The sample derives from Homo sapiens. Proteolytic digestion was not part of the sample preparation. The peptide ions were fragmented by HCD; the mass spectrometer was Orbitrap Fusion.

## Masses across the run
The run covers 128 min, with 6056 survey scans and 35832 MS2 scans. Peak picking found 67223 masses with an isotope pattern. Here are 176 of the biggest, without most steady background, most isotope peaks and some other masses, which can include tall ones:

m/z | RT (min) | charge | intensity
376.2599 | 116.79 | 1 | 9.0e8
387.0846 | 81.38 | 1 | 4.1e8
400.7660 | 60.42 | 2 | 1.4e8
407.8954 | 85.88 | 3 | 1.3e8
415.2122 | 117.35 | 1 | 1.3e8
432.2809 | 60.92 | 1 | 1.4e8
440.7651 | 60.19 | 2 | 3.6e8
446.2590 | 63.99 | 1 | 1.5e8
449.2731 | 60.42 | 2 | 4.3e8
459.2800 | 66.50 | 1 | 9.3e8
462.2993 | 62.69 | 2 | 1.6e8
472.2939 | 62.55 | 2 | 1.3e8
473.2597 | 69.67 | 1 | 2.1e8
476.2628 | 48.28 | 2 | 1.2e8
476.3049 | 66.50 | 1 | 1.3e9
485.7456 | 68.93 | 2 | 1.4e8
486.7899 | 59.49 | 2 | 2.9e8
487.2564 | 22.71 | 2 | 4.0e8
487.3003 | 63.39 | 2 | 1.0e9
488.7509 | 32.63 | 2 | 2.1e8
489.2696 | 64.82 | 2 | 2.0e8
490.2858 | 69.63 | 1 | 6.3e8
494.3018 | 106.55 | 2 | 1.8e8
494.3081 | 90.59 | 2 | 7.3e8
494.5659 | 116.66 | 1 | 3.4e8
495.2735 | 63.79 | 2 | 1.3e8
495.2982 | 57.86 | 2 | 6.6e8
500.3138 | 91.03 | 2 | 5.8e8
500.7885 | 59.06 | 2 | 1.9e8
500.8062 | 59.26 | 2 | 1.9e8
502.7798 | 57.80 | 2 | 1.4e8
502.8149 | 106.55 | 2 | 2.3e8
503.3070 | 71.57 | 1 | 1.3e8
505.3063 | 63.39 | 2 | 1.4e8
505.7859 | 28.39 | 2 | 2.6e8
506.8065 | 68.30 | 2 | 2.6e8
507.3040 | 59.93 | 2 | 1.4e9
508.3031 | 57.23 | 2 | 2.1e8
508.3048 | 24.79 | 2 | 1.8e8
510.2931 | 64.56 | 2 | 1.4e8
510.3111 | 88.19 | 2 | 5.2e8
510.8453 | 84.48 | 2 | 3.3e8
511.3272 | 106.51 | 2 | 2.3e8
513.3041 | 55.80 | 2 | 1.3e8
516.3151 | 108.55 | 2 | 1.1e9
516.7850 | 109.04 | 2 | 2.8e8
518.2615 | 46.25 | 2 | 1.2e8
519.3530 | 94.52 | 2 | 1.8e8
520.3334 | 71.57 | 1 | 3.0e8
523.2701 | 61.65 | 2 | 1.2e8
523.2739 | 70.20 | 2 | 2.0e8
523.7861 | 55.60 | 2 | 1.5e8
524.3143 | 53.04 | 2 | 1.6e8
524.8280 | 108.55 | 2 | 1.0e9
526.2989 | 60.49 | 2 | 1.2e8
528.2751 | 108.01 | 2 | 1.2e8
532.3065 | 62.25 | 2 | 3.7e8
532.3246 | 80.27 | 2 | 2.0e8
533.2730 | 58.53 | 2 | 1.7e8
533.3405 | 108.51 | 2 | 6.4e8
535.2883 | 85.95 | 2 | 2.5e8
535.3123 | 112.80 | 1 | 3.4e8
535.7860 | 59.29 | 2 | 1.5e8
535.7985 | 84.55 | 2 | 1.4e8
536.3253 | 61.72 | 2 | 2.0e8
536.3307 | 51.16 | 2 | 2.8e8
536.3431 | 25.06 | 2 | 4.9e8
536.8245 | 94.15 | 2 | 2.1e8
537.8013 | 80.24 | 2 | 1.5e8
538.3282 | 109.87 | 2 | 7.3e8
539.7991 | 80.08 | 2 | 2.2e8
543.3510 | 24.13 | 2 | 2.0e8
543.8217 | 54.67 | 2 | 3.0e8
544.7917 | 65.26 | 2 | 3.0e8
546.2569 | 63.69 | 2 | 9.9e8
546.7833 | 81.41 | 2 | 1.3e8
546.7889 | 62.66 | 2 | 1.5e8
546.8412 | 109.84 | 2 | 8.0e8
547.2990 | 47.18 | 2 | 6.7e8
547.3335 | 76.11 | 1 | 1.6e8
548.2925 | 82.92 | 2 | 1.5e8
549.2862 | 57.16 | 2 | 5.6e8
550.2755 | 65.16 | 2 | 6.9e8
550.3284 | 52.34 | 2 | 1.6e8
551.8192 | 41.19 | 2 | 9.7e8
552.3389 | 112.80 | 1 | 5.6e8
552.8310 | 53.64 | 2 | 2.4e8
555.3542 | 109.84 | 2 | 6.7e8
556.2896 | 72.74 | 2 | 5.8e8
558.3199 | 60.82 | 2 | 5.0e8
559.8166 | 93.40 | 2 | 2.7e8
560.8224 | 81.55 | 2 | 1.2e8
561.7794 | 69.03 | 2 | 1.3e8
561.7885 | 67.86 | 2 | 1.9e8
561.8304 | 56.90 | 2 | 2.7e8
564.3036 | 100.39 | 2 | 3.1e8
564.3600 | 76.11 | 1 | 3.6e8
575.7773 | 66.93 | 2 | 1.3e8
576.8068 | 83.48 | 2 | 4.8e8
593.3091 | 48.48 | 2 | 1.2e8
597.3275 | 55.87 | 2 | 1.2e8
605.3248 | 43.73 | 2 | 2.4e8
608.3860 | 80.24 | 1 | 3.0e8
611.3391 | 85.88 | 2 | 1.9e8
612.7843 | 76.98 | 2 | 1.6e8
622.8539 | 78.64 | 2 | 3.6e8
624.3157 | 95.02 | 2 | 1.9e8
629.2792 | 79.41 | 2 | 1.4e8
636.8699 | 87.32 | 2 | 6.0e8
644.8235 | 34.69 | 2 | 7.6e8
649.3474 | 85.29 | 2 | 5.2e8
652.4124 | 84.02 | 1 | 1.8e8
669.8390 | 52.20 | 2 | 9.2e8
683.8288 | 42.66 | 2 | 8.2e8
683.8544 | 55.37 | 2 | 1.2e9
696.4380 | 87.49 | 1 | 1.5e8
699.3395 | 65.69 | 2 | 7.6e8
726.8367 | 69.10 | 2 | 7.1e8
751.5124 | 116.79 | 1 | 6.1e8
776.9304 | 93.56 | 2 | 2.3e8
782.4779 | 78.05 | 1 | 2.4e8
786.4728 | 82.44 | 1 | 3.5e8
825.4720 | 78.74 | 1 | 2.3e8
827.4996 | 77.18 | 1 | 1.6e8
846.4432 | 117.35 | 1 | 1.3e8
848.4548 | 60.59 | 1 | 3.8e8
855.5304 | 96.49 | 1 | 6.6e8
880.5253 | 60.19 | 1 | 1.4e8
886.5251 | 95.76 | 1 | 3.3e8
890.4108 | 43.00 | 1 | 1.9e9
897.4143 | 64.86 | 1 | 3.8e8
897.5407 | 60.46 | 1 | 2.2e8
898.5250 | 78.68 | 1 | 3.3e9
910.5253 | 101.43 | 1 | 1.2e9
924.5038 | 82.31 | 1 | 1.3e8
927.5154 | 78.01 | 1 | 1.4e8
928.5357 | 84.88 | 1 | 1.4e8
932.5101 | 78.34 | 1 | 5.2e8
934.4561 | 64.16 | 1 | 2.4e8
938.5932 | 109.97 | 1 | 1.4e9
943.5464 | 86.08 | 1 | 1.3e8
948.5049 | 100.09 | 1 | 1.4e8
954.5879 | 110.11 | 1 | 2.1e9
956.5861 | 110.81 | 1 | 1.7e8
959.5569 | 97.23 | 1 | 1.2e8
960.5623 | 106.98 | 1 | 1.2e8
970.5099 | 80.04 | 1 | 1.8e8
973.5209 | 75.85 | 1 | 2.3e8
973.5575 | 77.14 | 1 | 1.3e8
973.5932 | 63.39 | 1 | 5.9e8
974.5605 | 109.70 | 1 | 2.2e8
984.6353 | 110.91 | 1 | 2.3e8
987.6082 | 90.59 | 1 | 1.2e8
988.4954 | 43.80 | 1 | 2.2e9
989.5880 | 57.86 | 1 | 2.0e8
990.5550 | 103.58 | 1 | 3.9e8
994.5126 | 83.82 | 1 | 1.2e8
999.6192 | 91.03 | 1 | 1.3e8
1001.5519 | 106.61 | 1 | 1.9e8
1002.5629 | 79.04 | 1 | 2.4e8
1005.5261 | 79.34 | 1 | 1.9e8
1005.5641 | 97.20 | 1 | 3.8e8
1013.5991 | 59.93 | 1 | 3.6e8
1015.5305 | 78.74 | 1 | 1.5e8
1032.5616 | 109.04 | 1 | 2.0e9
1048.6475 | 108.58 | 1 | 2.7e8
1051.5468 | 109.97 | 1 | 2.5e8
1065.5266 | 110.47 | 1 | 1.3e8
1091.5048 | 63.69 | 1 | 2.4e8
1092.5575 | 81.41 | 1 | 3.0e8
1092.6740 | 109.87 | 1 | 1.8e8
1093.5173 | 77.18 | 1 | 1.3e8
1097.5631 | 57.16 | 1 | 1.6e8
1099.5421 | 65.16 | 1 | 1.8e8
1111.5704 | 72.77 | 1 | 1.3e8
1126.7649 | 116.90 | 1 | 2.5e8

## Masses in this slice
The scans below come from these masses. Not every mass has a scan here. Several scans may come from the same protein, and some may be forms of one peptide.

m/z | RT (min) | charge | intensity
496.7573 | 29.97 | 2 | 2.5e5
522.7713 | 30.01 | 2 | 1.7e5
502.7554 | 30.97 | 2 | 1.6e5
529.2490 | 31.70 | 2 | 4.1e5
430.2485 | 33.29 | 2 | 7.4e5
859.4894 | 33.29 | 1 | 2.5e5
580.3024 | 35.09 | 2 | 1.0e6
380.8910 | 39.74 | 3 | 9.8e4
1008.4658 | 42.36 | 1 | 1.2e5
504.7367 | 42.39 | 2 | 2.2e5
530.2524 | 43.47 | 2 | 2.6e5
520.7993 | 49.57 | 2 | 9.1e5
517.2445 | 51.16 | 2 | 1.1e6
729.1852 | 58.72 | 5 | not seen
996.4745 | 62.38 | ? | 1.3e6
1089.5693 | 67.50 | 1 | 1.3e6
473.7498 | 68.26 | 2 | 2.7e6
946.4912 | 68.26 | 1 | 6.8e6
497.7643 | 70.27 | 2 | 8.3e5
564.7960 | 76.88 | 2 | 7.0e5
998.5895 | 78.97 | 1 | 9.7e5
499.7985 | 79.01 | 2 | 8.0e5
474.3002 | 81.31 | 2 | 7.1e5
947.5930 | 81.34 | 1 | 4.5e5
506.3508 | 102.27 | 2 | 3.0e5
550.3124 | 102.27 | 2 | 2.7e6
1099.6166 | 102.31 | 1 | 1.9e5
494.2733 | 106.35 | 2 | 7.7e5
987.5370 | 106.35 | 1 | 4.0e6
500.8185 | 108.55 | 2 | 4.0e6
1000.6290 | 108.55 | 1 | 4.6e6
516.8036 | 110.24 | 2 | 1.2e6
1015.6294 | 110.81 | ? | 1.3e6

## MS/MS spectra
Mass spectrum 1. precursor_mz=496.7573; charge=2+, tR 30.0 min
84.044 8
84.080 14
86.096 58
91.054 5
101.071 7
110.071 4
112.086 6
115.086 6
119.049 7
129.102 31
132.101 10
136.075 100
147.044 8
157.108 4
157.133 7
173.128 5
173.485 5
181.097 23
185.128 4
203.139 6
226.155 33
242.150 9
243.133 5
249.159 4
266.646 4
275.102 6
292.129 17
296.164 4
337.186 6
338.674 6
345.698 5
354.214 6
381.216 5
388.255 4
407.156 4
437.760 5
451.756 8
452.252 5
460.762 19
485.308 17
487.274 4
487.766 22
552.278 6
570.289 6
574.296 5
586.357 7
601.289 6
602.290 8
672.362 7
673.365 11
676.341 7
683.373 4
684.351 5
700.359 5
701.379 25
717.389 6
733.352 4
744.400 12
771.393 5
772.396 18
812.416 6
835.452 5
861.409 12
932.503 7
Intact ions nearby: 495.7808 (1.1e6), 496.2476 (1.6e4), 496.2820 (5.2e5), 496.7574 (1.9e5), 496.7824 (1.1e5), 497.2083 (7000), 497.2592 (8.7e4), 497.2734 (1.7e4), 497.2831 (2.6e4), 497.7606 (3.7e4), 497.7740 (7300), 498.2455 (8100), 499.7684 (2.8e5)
Peak identities:
132.101: y1
388.255: y3
485.308: y4
586.357: y5
701.379: y6
292.129: b2
407.156: b3
733.352: b6
861.409: b7
242.150: y2-H2O
243.133: y2-NH3
683.373: y6-H2O
684.351: y6-NH3
812.416: y7-NH3
275.102: b2-NH3
226.155: internal PK
354.214: internal PKQ
84.044: imm. Q-NH3
84.080: imm. K-NH3
86.096: imm. L/I
101.071: imm. Q
136.075: imm. Y
Sequence: YQDTPKQI (0.99)

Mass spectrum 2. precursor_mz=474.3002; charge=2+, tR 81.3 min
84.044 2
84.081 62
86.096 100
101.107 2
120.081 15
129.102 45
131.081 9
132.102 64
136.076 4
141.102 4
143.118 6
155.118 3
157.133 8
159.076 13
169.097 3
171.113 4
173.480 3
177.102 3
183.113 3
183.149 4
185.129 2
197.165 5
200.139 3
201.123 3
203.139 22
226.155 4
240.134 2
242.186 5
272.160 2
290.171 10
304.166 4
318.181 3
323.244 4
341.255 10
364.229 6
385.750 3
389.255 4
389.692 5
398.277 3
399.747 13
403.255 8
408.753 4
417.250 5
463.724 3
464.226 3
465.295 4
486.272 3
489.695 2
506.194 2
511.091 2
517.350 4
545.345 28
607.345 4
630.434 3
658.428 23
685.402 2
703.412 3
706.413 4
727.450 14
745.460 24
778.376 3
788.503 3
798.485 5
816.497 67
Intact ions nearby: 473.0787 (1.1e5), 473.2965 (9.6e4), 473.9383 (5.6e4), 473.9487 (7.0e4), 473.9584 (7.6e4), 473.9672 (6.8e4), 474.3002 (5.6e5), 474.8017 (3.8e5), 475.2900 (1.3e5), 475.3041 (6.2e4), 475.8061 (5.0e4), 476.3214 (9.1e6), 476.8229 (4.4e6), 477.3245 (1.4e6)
Peak identities:
132.102: y1
203.139: y2
290.171: y3
403.255: y4
607.345: y6
706.413: y7
242.186: b2
341.255: b3
398.277: b4
545.345: b5
658.428: b6
745.460: b7
816.497: b8
408.753: b8++
185.129: y2-H2O
272.160: y3-H2O
323.244: b3-H2O
727.450: b7-H2O
364.229: b7-H2O++
798.485: b8-H2O
399.747: b8-H2O++
101.107: a1
517.350: a5
630.434: a6
788.503: a8
465.295: p-H2O++
131.081: internal SA-CO
159.076: internal SA
183.113: internal IS-H2O
201.123: internal IS
304.166: internal VGF
318.181: internal GFI
417.250: internal LVGF
84.081: imm. K-NH3
86.096: imm. L/I
120.081: imm. F
Sequence: KLVGFISAI (0.99)

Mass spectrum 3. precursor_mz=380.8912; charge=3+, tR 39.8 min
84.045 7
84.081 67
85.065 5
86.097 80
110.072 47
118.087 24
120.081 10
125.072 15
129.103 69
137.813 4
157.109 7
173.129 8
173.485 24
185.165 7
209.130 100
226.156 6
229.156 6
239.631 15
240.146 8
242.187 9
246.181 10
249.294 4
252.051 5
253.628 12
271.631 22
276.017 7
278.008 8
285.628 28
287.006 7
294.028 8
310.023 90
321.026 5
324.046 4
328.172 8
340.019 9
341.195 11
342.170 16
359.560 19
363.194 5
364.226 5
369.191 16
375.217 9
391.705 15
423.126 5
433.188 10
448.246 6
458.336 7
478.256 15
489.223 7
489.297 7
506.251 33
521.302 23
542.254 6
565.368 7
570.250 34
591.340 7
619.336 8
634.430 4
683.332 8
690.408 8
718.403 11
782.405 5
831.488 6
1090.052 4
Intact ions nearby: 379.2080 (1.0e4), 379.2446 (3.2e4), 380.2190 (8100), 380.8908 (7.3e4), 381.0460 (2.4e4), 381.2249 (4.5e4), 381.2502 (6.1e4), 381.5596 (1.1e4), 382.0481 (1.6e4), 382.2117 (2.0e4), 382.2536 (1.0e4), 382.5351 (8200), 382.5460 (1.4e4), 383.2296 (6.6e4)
Peak identities:
118.087: y1
246.181: y2
458.336: y4
433.188: b3
570.250: b4
285.628: b4++
683.332: b5
342.170: b5++
782.405: b6
391.705: b6++
448.246: b7++
229.156: y2-NH3
240.146: b2-CH4SO
369.191: b3-CH4SO
506.251: b4-CH4SO
619.336: b5-CH4SO
718.403: b6-CH4SO
831.488: b7-CH4SO
542.254: a4
359.560: p-CH4SO+++
375.217: p-NH3+++
84.045: imm. E-H2O
84.081: imm. K-NH3
86.097: imm. L/I
110.072: imm. H
Sequence: RM[Oxidation]EHLVLKV (0.99)

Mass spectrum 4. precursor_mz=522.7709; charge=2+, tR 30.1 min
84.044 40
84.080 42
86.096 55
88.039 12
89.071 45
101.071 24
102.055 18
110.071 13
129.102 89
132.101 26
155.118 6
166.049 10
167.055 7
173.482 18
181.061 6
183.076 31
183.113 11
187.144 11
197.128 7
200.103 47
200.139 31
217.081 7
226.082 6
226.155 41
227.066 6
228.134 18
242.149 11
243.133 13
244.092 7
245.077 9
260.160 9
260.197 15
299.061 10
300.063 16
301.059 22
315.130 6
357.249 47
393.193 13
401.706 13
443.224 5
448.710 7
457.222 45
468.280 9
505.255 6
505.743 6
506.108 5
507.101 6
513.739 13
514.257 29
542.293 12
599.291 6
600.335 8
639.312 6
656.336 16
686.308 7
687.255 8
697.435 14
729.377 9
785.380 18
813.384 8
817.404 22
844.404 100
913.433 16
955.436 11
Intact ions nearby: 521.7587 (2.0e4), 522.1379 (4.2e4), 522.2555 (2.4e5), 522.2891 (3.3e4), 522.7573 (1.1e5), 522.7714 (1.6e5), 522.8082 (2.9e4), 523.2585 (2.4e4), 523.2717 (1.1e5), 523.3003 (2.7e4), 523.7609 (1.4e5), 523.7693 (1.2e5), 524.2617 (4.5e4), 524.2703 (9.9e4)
Peak identities:
132.101: y1
260.160: y2
817.404: y7
228.134: b2
542.293: b5
656.336: b6
785.380: b7
393.193: b7++
913.433: b8
457.222: b8++
242.149: y2-H2O
243.133: y2-NH3
639.312: b6-NH3
448.710: b8-NH3++
200.139: a2
514.257: p-NH3++
84.044: imm. E-H2O
84.080: imm. K-NH3
86.096: imm. L/I
101.071: imm. Q
102.055: imm. E
Sequence: NLKGENEQL (0.90)
Probable second peptide in the scan: AQDEDQPKL [z=2] - b2 200.103, y2 260.197, b3 315.130, y3 357.249, y5 600.335, b6 687.255, y6 729.377, y7 844.404

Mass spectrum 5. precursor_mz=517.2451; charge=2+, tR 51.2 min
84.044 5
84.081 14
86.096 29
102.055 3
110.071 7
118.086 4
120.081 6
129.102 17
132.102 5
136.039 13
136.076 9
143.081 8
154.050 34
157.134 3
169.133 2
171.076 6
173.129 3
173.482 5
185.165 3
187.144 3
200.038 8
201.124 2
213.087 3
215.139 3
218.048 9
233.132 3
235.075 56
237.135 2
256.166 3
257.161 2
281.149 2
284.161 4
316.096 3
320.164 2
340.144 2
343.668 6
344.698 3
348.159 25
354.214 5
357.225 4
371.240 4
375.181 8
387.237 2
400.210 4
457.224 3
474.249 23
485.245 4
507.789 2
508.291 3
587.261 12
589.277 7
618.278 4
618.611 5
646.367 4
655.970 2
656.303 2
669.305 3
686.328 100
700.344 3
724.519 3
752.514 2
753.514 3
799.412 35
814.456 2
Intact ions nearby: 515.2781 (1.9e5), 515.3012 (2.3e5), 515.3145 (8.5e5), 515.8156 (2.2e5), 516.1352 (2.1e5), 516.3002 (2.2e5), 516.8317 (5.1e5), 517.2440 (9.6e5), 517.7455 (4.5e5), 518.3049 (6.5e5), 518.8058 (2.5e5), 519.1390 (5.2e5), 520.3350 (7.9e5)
Peak identities:
118.086: y1
371.240: y3
474.249: y4
589.277: y5
686.328: y6
343.668: y6++
799.412: y7
400.210: y7++
235.075: b2
348.159: b3
257.161: y2-NH3
354.214: y3-NH3
457.224: y4-NH3
669.305: y6-NH3
171.076: b2-CH4SO
284.161: b3-CH4SO
320.164: a3
485.245: p-CH4SO++
213.087: internal PD
316.096: internal PDC
86.096: imm. L/I
Sequence: SM[Oxidation]LPDCPRV (0.99)

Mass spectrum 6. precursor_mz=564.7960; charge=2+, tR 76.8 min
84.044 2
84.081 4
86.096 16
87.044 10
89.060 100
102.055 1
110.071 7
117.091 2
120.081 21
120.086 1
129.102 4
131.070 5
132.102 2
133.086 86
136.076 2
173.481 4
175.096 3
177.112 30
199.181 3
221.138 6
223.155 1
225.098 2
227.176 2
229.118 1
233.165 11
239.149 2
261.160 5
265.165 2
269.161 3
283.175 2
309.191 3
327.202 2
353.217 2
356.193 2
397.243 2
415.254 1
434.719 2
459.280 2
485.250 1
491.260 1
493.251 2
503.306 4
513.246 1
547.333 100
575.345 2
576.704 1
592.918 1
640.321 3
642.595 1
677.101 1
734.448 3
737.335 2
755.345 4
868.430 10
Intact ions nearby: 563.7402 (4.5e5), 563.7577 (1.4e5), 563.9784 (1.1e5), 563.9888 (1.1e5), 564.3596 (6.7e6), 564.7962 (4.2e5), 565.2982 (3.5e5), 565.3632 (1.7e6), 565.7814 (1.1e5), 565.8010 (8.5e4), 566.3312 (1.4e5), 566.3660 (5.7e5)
Peak identities:
132.102: y1
269.161: y2
356.193: y3
493.251: y4
640.321: y5
755.345: y6
868.430: y7
434.719: y7++
491.260: y8++
261.160: b2
737.335: y6-H2O
233.165: a2
86.096: imm. L/I
110.071: imm. H
120.081: imm. F
Sequence: FLLDFHSHL (0.99)

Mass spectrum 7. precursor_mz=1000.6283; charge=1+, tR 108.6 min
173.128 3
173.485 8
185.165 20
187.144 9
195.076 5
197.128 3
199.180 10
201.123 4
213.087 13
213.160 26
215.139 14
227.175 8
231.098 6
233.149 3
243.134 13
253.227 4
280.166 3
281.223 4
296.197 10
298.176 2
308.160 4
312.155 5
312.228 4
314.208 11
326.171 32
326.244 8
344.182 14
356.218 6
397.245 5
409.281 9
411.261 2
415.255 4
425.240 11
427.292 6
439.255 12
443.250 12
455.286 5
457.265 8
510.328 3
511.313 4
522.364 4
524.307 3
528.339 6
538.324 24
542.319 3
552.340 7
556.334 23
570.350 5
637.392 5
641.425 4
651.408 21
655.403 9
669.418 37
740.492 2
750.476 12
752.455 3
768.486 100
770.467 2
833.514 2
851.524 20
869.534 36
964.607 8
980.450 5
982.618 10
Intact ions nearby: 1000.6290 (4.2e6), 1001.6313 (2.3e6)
Peak identities:
233.149: y2
213.160: b2
326.244: b3
455.286: b4
556.334: b5
669.418: b6
768.486: b7
869.534: b8
215.139: y2-H2O
314.208: y3-H2O
427.292: y4-H2O
528.339: y5-H2O
770.467: y7-H2O
538.324: b5-H2O
651.408: b6-H2O
750.476: b7-H2O
851.524: b8-H2O
185.165: a2
641.425: a6
740.492: a7
982.618: p-H2O
173.128: internal VT-CO
199.180: internal LI-CO
201.123: internal VT
213.087: internal ET-H2O
227.175: internal LI
231.098: internal ET
243.134: internal IE
326.171: internal IET-H2O
344.182: internal IET
356.218: internal LIE
415.255: internal TLVT
443.250: internal ETLV
457.265: internal LIET
Sequence: VLIETLVTL (0.99)

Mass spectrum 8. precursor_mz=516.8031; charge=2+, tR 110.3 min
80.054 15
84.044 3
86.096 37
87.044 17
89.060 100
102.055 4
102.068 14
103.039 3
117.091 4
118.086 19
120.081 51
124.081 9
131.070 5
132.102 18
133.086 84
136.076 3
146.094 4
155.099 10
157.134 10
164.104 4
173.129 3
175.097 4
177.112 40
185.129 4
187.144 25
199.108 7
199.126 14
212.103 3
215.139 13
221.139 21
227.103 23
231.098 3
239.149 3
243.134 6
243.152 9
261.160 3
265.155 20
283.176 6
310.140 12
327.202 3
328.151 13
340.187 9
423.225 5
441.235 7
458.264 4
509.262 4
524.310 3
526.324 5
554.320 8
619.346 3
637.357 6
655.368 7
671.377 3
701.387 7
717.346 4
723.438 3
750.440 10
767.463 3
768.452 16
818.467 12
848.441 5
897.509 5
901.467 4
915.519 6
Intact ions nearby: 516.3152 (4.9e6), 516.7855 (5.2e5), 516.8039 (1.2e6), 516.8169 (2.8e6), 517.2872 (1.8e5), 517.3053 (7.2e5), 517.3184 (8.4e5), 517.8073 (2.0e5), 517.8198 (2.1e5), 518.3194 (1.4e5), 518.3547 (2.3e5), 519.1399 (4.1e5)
Peak identities:
118.086: y1
265.155: y2
227.103: b2
328.151: b3
441.235: b4
655.368: b6
768.452: b7
915.519: b8
310.140: b3-H2O
423.225: b4-H2O
637.357: b6-H2O
750.440: b7-H2O
897.509: b8-H2O
199.108: a2
84.044: imm. E-H2O
86.096: imm. L/I
102.055: imm. E
120.081: imm. F
Sequence: PETITILFV (0.80); else TLPETLLFV (0.05)
More than one peptide fits the precursor and some of the fragments.
Probable second peptide in the scan: ALPEIFTEL [z=2] - y1 132.102, b2 185.129, y4 509.262, b5 524.310, b6 671.377, y7 848.441, b8 901.467

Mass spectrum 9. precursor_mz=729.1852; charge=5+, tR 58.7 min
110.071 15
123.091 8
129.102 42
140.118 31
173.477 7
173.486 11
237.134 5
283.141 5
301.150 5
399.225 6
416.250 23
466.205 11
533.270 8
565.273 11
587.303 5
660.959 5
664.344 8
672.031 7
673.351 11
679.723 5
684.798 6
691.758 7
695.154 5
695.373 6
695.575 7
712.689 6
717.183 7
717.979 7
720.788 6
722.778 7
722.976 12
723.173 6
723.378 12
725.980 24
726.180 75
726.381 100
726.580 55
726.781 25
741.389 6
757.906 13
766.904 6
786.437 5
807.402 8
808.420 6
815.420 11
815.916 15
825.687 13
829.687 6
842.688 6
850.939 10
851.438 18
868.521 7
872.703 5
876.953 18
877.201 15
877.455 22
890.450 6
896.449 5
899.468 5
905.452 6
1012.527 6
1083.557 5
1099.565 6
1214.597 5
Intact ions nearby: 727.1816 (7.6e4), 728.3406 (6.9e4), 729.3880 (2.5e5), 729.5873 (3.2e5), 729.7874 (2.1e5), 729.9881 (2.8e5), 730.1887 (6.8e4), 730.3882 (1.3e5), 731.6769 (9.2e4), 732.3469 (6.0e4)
Peak identities: none made
Sequence: not identified

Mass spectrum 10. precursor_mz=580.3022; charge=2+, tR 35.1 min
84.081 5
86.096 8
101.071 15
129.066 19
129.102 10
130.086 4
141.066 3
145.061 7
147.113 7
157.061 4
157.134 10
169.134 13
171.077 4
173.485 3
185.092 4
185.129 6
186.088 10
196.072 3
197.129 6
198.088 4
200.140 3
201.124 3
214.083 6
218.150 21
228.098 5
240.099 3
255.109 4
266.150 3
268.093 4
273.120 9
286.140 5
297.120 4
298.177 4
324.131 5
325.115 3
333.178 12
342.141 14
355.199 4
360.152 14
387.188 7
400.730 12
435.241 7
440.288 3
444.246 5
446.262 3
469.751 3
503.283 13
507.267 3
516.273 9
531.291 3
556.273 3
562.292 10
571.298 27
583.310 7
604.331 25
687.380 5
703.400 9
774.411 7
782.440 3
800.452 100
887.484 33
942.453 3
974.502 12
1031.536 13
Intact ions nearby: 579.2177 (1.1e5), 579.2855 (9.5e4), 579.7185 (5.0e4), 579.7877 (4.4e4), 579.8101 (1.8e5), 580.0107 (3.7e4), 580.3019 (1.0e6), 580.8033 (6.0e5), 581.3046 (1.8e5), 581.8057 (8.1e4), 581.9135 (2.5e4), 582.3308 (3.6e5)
Peak identities: none made
Sequence: no reliable match

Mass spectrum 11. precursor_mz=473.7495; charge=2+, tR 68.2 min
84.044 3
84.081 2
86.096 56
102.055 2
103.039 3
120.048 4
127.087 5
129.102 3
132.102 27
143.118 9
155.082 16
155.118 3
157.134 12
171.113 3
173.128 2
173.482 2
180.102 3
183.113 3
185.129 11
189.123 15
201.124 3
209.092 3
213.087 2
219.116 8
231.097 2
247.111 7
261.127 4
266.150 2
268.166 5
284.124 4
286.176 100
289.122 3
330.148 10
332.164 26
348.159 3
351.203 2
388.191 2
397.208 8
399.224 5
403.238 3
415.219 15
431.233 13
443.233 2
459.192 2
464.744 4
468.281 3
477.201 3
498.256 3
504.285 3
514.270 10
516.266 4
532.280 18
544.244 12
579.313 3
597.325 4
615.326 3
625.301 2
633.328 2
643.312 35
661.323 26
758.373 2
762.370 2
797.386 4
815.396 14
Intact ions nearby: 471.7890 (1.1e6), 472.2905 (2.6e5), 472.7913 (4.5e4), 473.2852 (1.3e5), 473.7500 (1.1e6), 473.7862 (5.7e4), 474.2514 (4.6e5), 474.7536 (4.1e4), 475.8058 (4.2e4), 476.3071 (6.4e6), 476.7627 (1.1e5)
Peak identities:
132.102: y1
189.123: y2
286.176: y3
415.219: y4
516.266: y5
762.370: y7
185.129: b2
332.164: b3
431.233: b4
532.280: b5
661.323: b6
758.373: b7
815.396: b8
171.113: y2-H2O
268.166: y3-H2O
397.208: y4-H2O
498.256: y5-H2O
597.325: y6-H2O
468.281: b5-CH4SO
514.270: b5-H2O
643.312: b6-H2O
797.386: b8-H2O
157.134: a2
403.238: a4
504.285: a5
633.328: a6
464.744: p-H2O++
127.087: internal PG-CO
155.082: internal PG
173.128: internal VT-CO
183.113: internal VT-H2O
201.124: internal VT
213.087: internal TE-H2O
219.116: internal M[Oxidation]V-CO
231.097: internal TE
247.111: internal M[Oxidation]V
261.127: internal LM[Oxidation]
284.124: internal EPG
330.148: internal M[Oxidation]VT-H2O
348.159: internal M[Oxidation]VT
477.201: internal M[Oxidation]VTE
84.044: imm. E-H2O
86.096: imm. L/I
102.055: imm. E
Sequence: ALM[Oxidation]VTEPGL (0.99)

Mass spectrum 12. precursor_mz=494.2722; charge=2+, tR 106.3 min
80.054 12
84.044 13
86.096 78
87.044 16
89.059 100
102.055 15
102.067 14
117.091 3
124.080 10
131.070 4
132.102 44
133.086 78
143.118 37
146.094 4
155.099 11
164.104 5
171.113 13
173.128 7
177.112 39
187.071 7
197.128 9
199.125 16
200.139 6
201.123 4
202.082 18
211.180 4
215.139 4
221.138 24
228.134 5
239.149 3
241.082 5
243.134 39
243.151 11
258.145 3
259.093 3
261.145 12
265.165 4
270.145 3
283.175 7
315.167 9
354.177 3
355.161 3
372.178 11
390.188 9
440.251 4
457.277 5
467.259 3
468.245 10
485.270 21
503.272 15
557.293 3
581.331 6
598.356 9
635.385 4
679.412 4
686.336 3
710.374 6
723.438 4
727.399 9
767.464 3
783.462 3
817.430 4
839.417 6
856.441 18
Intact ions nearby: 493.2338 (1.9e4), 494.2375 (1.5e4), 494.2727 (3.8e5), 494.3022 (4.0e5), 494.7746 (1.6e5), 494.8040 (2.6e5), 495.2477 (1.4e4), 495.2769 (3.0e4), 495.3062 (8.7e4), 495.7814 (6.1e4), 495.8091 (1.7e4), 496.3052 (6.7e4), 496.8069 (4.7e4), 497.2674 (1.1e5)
Peak identities:
132.102: y1
261.145: y2
390.188: y3
503.272: y4
817.430: y7
171.113: b2
258.145: b3
485.270: b5
598.356: b6
727.399: b7
856.441: b8
243.134: y2-H2O
372.178: y3-H2O
354.177: b4-H2O
355.161: b4-NH3
467.259: b5-H2O
468.245: b5-NH3
581.331: b6-NH3
710.374: b7-NH3
839.417: b8-NH3
143.118: a2
457.277: a5
173.128: internal IS-CO
200.139: internal NI-CO
201.123: internal IS
202.082: internal SN
228.134: internal NI
241.082: internal EE-H2O
259.093: internal EE
315.167: internal ISN
84.044: imm. E-H2O
86.096: imm. L/I
102.055: imm. E
Sequence: GISNILEEL (0.99)

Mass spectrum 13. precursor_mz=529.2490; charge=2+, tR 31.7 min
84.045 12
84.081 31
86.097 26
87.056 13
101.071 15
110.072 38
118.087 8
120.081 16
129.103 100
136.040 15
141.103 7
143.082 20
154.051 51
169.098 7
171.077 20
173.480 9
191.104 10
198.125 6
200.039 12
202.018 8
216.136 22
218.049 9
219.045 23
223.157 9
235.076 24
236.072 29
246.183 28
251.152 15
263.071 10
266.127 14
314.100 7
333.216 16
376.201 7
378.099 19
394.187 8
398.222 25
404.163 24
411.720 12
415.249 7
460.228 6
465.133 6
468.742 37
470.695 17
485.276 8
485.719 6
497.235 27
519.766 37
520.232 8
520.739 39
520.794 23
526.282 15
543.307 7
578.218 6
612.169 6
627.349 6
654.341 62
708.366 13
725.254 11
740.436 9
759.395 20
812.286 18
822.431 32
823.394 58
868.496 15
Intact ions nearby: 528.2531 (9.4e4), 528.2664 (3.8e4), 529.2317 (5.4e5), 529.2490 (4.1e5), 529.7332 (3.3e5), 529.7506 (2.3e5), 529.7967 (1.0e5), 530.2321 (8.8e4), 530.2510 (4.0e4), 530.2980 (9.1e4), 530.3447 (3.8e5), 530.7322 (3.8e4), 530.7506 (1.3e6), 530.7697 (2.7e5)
Peak identities:
236.072: y2
404.163: y4
398.222: b3
526.282: b4
654.341: b5
376.201: b6++
822.431: b7
411.720: b7++
468.742: b8++
219.045: y2-NH3
460.228: b8-NH3++
520.739: p-NH3++
394.187: internal HQQ
84.045: imm. Q-NH3
86.097: imm. L/I
87.056: imm. N
101.071: imm. Q
110.072: imm. H
120.081: imm. F
Sequence: FLHQQPANC (0.99)

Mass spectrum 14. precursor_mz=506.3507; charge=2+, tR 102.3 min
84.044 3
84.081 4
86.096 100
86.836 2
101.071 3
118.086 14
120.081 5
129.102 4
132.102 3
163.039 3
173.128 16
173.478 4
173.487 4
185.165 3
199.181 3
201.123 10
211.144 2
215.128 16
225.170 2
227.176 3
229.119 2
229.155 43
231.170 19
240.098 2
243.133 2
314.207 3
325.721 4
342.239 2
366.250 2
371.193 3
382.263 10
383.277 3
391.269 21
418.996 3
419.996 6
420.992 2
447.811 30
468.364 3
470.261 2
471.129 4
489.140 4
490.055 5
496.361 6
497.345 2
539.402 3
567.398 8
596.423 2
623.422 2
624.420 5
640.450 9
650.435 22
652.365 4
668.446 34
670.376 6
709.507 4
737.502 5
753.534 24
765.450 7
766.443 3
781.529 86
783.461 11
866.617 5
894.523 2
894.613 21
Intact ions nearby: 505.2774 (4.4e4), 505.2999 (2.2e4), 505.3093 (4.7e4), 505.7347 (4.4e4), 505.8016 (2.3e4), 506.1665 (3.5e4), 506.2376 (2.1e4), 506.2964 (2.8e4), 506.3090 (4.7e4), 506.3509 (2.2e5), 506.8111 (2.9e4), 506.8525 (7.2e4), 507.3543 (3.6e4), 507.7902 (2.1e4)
Peak identities:
118.086: y1
231.170: y2
383.277: b3
496.361: b4
567.398: b5
668.446: b6
781.529: b7
391.269: b7++
894.613: b8
447.811: b8++
366.250: b3-NH3
650.435: b6-H2O
325.721: b6-H2O++
382.263: b7-H2O++
468.364: a4
539.402: a5
640.450: a6
753.534: a7
866.617: a8
497.345: p-H2O++
199.181: internal LL-CO
227.176: internal LL
86.096: imm. L/I
Sequence: RLLLATLLV (0.99)

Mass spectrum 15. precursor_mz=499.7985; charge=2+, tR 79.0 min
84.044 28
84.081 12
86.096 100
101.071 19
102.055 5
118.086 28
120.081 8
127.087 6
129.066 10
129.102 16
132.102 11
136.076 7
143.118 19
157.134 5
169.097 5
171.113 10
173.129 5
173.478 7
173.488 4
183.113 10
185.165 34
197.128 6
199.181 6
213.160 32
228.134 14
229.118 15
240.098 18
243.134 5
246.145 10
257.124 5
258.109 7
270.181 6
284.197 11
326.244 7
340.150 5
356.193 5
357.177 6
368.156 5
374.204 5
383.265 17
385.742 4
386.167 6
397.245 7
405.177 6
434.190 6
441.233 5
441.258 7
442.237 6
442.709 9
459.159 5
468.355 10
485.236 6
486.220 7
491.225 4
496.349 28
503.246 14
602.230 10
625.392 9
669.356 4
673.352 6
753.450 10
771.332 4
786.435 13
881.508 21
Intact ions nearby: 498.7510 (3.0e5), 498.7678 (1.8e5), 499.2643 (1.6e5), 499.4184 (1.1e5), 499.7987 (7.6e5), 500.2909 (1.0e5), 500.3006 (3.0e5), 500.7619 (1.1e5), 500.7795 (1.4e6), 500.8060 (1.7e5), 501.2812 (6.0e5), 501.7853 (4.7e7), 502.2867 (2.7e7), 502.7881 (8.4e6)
Peak identities:
118.086: y1
246.145: y2
374.204: y3
503.246: y4
673.352: y6
786.435: y7
213.160: b2
326.244: b3
383.265: b4
496.349: b5
625.392: b6
753.450: b7
881.508: b8
228.134: y2-H2O
229.118: y2-NH3
356.193: y3-H2O
357.177: y3-NH3
485.236: y4-H2O
486.220: y4-NH3
185.165: a2
468.355: a5
143.118: internal LG-CO
171.113: internal LG
240.098: internal EQ-H2O
243.134: internal IE
257.124: internal QQ
258.109: internal EQ
284.197: internal LLG
368.156: internal EQQ-H2O
386.167: internal EQQ
84.044: imm. E-H2O
86.096: imm. L/I
101.071: imm. Q
102.055: imm. E
Sequence: VLLGIEQQV (0.99)

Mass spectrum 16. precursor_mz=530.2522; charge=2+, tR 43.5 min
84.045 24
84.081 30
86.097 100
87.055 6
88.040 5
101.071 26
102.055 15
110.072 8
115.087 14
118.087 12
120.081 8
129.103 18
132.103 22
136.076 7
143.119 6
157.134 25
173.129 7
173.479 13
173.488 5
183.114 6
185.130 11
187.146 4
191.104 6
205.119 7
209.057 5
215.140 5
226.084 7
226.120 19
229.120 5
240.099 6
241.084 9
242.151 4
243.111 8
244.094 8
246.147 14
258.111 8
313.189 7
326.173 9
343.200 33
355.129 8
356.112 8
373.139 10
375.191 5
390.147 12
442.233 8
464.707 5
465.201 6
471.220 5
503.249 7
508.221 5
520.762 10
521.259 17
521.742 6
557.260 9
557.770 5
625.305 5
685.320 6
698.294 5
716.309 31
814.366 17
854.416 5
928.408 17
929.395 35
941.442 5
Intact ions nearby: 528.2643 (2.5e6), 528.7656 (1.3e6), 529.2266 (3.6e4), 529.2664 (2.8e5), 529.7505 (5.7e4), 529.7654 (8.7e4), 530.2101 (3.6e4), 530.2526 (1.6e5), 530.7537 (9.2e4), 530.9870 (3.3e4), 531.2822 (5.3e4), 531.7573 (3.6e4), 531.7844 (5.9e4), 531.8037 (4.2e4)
Peak identities:
132.103: y1
246.147: y2
375.191: y3
503.249: y4
185.130: b2
313.189: b3
442.233: b4
557.260: b5
685.320: b6
814.366: b7
928.408: b8
229.120: y2-NH3
157.134: a2
521.742: p-NH3++
355.129: internal QED-H2O
373.139: internal QED
84.045: imm. E-H2O
86.097: imm. L/I
87.055: imm. N
88.040: imm. D
101.071: imm. Q
102.055: imm. E
Sequence: ALQEDQENI (0.99)

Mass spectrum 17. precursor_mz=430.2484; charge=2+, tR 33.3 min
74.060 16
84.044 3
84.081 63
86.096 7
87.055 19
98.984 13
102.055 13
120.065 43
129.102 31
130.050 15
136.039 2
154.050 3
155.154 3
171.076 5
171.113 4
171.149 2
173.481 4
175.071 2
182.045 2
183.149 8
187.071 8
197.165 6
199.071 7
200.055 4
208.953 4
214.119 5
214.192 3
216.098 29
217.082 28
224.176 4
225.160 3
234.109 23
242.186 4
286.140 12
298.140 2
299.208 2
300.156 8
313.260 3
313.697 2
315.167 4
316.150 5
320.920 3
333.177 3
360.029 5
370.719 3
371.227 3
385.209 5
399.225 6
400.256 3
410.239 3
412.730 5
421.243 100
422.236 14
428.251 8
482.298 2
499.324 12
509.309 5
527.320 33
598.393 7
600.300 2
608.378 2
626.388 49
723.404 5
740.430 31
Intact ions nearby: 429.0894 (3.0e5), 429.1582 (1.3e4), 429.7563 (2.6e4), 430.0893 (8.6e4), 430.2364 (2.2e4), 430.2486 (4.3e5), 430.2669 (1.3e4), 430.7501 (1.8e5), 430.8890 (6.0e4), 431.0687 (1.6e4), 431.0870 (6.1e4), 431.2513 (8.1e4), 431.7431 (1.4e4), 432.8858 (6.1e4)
Peak identities:
120.065: y1
234.109: y2
333.177: y3
242.186: b2
299.208: b3
428.251: b4
527.320: b5
626.388: b6
313.697: b6++
740.430: b7
370.719: b7++
102.055: y1-H2O
216.098: y2-H2O
217.082: y2-NH3
315.167: y3-H2O
316.150: y3-NH3
600.300: y6-H2O
224.176: b2-H2O
225.160: b2-NH3
410.239: b4-H2O
509.309: b5-H2O
608.378: b6-H2O
723.404: b7-NH3
214.192: a2
400.256: a4
499.324: a5
598.393: a6
421.243: p-H2O++
171.113: internal LG
187.071: internal GE
214.119: internal VN
286.140: internal GEV
300.156: internal LGE
385.209: internal GEVV
399.225: internal LGEV
74.060: imm. T
84.044: imm. E-H2O
84.081: imm. K-NH3
86.096: imm. L/I
87.055: imm. N
Sequence: KLGEVVNT (0.99)

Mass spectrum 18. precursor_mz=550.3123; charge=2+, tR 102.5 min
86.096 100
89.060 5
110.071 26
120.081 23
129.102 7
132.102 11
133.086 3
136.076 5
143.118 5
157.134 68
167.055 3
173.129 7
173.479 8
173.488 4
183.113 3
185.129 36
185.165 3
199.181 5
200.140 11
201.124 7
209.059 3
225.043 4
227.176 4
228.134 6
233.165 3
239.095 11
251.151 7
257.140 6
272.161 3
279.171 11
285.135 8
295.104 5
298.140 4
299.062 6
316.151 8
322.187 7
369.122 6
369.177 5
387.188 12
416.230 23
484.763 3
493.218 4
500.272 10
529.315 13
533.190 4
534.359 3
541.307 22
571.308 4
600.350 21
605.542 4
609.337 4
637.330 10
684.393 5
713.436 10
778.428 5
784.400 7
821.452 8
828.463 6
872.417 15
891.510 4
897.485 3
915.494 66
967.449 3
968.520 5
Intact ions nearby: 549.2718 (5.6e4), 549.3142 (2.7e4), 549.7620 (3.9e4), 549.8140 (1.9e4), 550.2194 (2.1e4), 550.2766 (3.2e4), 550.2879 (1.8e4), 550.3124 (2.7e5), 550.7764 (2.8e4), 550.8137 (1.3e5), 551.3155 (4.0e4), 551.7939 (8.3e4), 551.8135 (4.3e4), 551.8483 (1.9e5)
Peak identities:
132.102: y1
279.171: y2
416.230: y3
529.315: y4
600.350: y5
713.436: y6
828.463: y7
915.494: y8
185.129: b2
272.161: b3
387.188: b4
500.272: b5
571.308: b6
684.393: b7
821.452: b8
968.520: b9
484.763: b9++
897.485: y8-H2O
369.177: b4-H2O
157.134: a2
541.307: p-H2O++
173.129: internal LS-CO
183.113: internal LS-H2O
201.124: internal LS
251.151: internal LH
257.140: internal HF-CO
285.135: internal HF
298.140: internal LSD-H2O
316.151: internal LSD
322.187: internal ALH
86.096: imm. L/I
110.071: imm. H
120.081: imm. F
Sequence: ALSDLALHFL (0.99)

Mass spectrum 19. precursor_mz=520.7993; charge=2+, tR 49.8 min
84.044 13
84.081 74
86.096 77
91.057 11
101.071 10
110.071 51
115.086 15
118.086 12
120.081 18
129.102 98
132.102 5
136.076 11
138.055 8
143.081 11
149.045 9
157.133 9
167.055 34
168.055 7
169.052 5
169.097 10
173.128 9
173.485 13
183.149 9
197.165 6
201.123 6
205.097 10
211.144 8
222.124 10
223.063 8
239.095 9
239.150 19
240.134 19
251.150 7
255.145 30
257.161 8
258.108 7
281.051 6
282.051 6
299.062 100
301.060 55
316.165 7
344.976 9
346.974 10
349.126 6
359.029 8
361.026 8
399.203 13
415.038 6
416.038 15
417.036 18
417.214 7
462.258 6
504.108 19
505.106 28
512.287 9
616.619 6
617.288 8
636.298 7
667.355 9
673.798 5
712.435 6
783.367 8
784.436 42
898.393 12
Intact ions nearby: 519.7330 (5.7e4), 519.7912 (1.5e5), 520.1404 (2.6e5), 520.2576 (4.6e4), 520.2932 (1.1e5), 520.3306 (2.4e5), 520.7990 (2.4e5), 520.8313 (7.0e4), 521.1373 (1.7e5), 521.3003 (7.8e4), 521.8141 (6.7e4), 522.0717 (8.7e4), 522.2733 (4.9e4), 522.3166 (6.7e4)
Peak identities:
118.086: y1
255.145: y2
784.436: y7
257.161: b2
462.258: b8++
239.150: b2-H2O
240.134: b2-NH3
512.287: p-NH3++
316.165: internal PAF
417.214: internal PAFT
667.355: internal PAFTIH
84.044: imm. Q-NH3
84.081: imm. K-NH3
86.096: imm. L/I
101.071: imm. Q
110.071: imm. H
120.081: imm. F
Sequence: KQPAFTIHV (0.90)

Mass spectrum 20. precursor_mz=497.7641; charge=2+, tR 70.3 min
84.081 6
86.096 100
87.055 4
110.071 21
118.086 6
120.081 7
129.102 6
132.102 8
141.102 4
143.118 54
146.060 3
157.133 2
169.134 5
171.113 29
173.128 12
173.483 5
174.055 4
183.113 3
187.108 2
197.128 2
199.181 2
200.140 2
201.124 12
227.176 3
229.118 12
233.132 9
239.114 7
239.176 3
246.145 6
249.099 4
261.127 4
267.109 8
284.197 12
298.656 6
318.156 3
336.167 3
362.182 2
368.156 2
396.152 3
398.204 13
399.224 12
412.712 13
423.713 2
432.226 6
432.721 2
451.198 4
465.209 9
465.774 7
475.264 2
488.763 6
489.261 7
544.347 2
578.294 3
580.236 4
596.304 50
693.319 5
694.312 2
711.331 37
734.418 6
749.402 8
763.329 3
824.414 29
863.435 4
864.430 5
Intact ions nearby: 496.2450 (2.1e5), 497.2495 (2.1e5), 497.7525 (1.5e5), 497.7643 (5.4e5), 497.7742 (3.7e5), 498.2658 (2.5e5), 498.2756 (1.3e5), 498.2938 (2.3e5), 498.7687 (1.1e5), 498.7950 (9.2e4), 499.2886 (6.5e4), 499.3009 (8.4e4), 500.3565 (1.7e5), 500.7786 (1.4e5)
Peak identities: none made
Sequence: no reliable match

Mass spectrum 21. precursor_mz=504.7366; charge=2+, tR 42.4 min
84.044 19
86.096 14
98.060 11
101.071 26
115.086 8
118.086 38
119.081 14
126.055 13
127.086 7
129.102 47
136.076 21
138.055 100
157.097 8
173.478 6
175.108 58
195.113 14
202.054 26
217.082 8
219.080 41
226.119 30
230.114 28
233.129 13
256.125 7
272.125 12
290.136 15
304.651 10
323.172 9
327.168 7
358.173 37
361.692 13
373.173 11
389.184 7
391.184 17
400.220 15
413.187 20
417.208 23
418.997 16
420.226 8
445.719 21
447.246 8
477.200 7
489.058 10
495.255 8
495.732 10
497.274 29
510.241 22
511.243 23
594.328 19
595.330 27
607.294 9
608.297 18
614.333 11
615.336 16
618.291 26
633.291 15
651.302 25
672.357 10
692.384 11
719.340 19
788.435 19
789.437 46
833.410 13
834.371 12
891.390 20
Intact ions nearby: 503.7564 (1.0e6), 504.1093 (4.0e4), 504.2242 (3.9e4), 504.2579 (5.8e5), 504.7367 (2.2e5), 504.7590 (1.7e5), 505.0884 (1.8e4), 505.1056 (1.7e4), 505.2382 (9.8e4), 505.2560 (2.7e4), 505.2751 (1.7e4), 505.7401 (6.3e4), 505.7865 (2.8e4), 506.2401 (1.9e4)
Peak identities:
118.086: y1
175.108: y2
290.136: y3
391.184: y4
651.302: y6
230.114: b2
358.173: b3
618.291: b5
719.340: b6
834.371: b7
891.390: b8
157.097: y2-H2O
272.125: y3-H2O
373.173: y4-H2O
633.291: y6-H2O
495.732: p-H2O++
389.184: internal QPY
477.200: internal PYTD
84.044: imm. Q-NH3
101.071: imm. Q
136.076: imm. Y
Sequence: TQQPYTDGV (0.99)
Probable second peptide in the scan: AM[Oxidation]PPPPPQGV [z=2] - b2 219.080, y4 400.220, b4 413.187, y5 497.274, b5 510.241, y6 594.328, b6 607.294, y8 788.435

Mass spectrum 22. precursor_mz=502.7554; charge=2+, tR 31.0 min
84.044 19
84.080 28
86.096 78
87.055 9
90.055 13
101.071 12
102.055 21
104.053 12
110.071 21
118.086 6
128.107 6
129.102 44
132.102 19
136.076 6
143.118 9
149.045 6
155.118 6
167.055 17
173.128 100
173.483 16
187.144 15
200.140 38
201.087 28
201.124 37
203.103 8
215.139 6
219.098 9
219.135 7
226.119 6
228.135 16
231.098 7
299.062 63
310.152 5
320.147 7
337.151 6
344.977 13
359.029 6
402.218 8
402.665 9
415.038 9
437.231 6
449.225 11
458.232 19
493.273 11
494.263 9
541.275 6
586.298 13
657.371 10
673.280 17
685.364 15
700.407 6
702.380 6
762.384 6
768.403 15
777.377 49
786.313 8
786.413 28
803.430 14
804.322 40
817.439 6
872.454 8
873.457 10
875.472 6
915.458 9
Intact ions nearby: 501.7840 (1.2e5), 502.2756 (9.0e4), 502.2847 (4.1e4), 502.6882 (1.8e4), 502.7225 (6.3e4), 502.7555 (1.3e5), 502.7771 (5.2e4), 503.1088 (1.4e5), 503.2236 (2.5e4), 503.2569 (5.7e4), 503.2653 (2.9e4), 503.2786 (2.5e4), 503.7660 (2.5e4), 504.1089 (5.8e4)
Peak identities:
90.055: y1
219.098: y2
320.147: y3
777.377: y7
228.135: b2
586.298: b5
685.364: b6
786.413: b7
915.458: b8
458.232: b8++
201.087: y2-H2O
872.454: y8-H2O
768.403: b7-H2O
449.225: b8-H2O++
87.055: a1
200.140: a2
657.371: a6
84.044: imm. E-H2O
86.096: imm. L/I
102.055: imm. E
Sequence: NLSRDVTEA (0.90)

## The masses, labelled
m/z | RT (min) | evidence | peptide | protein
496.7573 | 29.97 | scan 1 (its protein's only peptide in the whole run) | YQDTPKQI | NOP16 (rests on one peptide)
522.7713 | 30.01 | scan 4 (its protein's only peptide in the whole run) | NLKGENEQL | CCDC152 (rests on one peptide)
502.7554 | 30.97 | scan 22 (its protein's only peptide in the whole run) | NLSRDVTEA | TIA1 (rests on one peptide)
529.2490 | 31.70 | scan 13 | FLHQQPANC | CCNA2
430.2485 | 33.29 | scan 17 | KLGEVVNT | NMT1
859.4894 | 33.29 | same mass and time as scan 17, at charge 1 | KLGEVVNT | NMT1
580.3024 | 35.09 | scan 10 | unassigned | -
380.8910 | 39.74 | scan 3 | RM[Oxidation]EHLVLKV | CCNA2
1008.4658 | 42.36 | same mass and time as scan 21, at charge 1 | TQQPYTDGV | JUP
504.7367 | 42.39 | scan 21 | TQQPYTDGV | JUP
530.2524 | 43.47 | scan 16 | ALQEDQENI | CCNA2
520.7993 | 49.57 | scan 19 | KQPAFTIHV | CCNA2
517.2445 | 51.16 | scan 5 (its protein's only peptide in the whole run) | SM[Oxidation]LPDCPRV | ARB2A (rests on one peptide)
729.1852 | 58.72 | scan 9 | unassigned | -
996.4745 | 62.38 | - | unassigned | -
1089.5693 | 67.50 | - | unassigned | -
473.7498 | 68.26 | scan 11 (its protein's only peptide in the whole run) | ALM[Oxidation]VTEPGL | LENG9 (rests on one peptide)
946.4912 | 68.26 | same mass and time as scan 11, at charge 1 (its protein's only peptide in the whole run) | ALM[Oxidation]VTEPGL | LENG9 (rests on one peptide)
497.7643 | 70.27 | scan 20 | unassigned | -
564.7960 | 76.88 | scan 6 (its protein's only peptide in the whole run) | FLLDFHSHL | MPND (rests on one peptide)
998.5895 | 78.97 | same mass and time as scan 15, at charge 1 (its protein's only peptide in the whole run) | VLLGIEQQV | COPS7B (rests on one peptide)
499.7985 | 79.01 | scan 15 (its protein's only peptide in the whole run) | VLLGIEQQV | COPS7B (rests on one peptide)
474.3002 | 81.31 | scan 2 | KLVGFISAI | NMT1 (or a close relative)
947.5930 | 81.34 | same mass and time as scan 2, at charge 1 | KLVGFISAI | NMT1 (or a close relative)
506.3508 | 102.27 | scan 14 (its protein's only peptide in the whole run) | RLLLATLLV | ASIP (rests on one peptide)
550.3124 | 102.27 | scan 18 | ALSDLALHFL | CCT4
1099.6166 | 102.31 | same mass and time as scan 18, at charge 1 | ALSDLALHFL | CCT4
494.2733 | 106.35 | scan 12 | GISNILEEL | CCT4
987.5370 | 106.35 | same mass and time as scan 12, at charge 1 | GISNILEEL | CCT4
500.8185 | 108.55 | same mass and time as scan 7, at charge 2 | VLIETLVTL | AHCY
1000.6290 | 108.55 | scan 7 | VLIETLVTL | AHCY
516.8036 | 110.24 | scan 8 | PETITILFV (uncertain) | -
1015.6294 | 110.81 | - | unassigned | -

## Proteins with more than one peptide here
- Scans 2 and 17: 2 peptides of Glycylpeptide N-tetradecanoyltransferase 1 (NMT1, P30419). These scans cover residues 127-134 and 221-229 of its 496 residues. 1 of the peptides could also come from a close relative.
- Scans 3, 13, 16 and 19: 4 peptides of Cyclin-A2 (CCNA2, P20248). These scans cover residues 25-33, 95-103, 293-301 and 319-327 of its 432 residues.
- Scans 12 and 18: 2 peptides of T-complex protein 1 subunit delta (CCT4, P50991). These scans cover residues 308-317 and 499-507 of its 539 residues.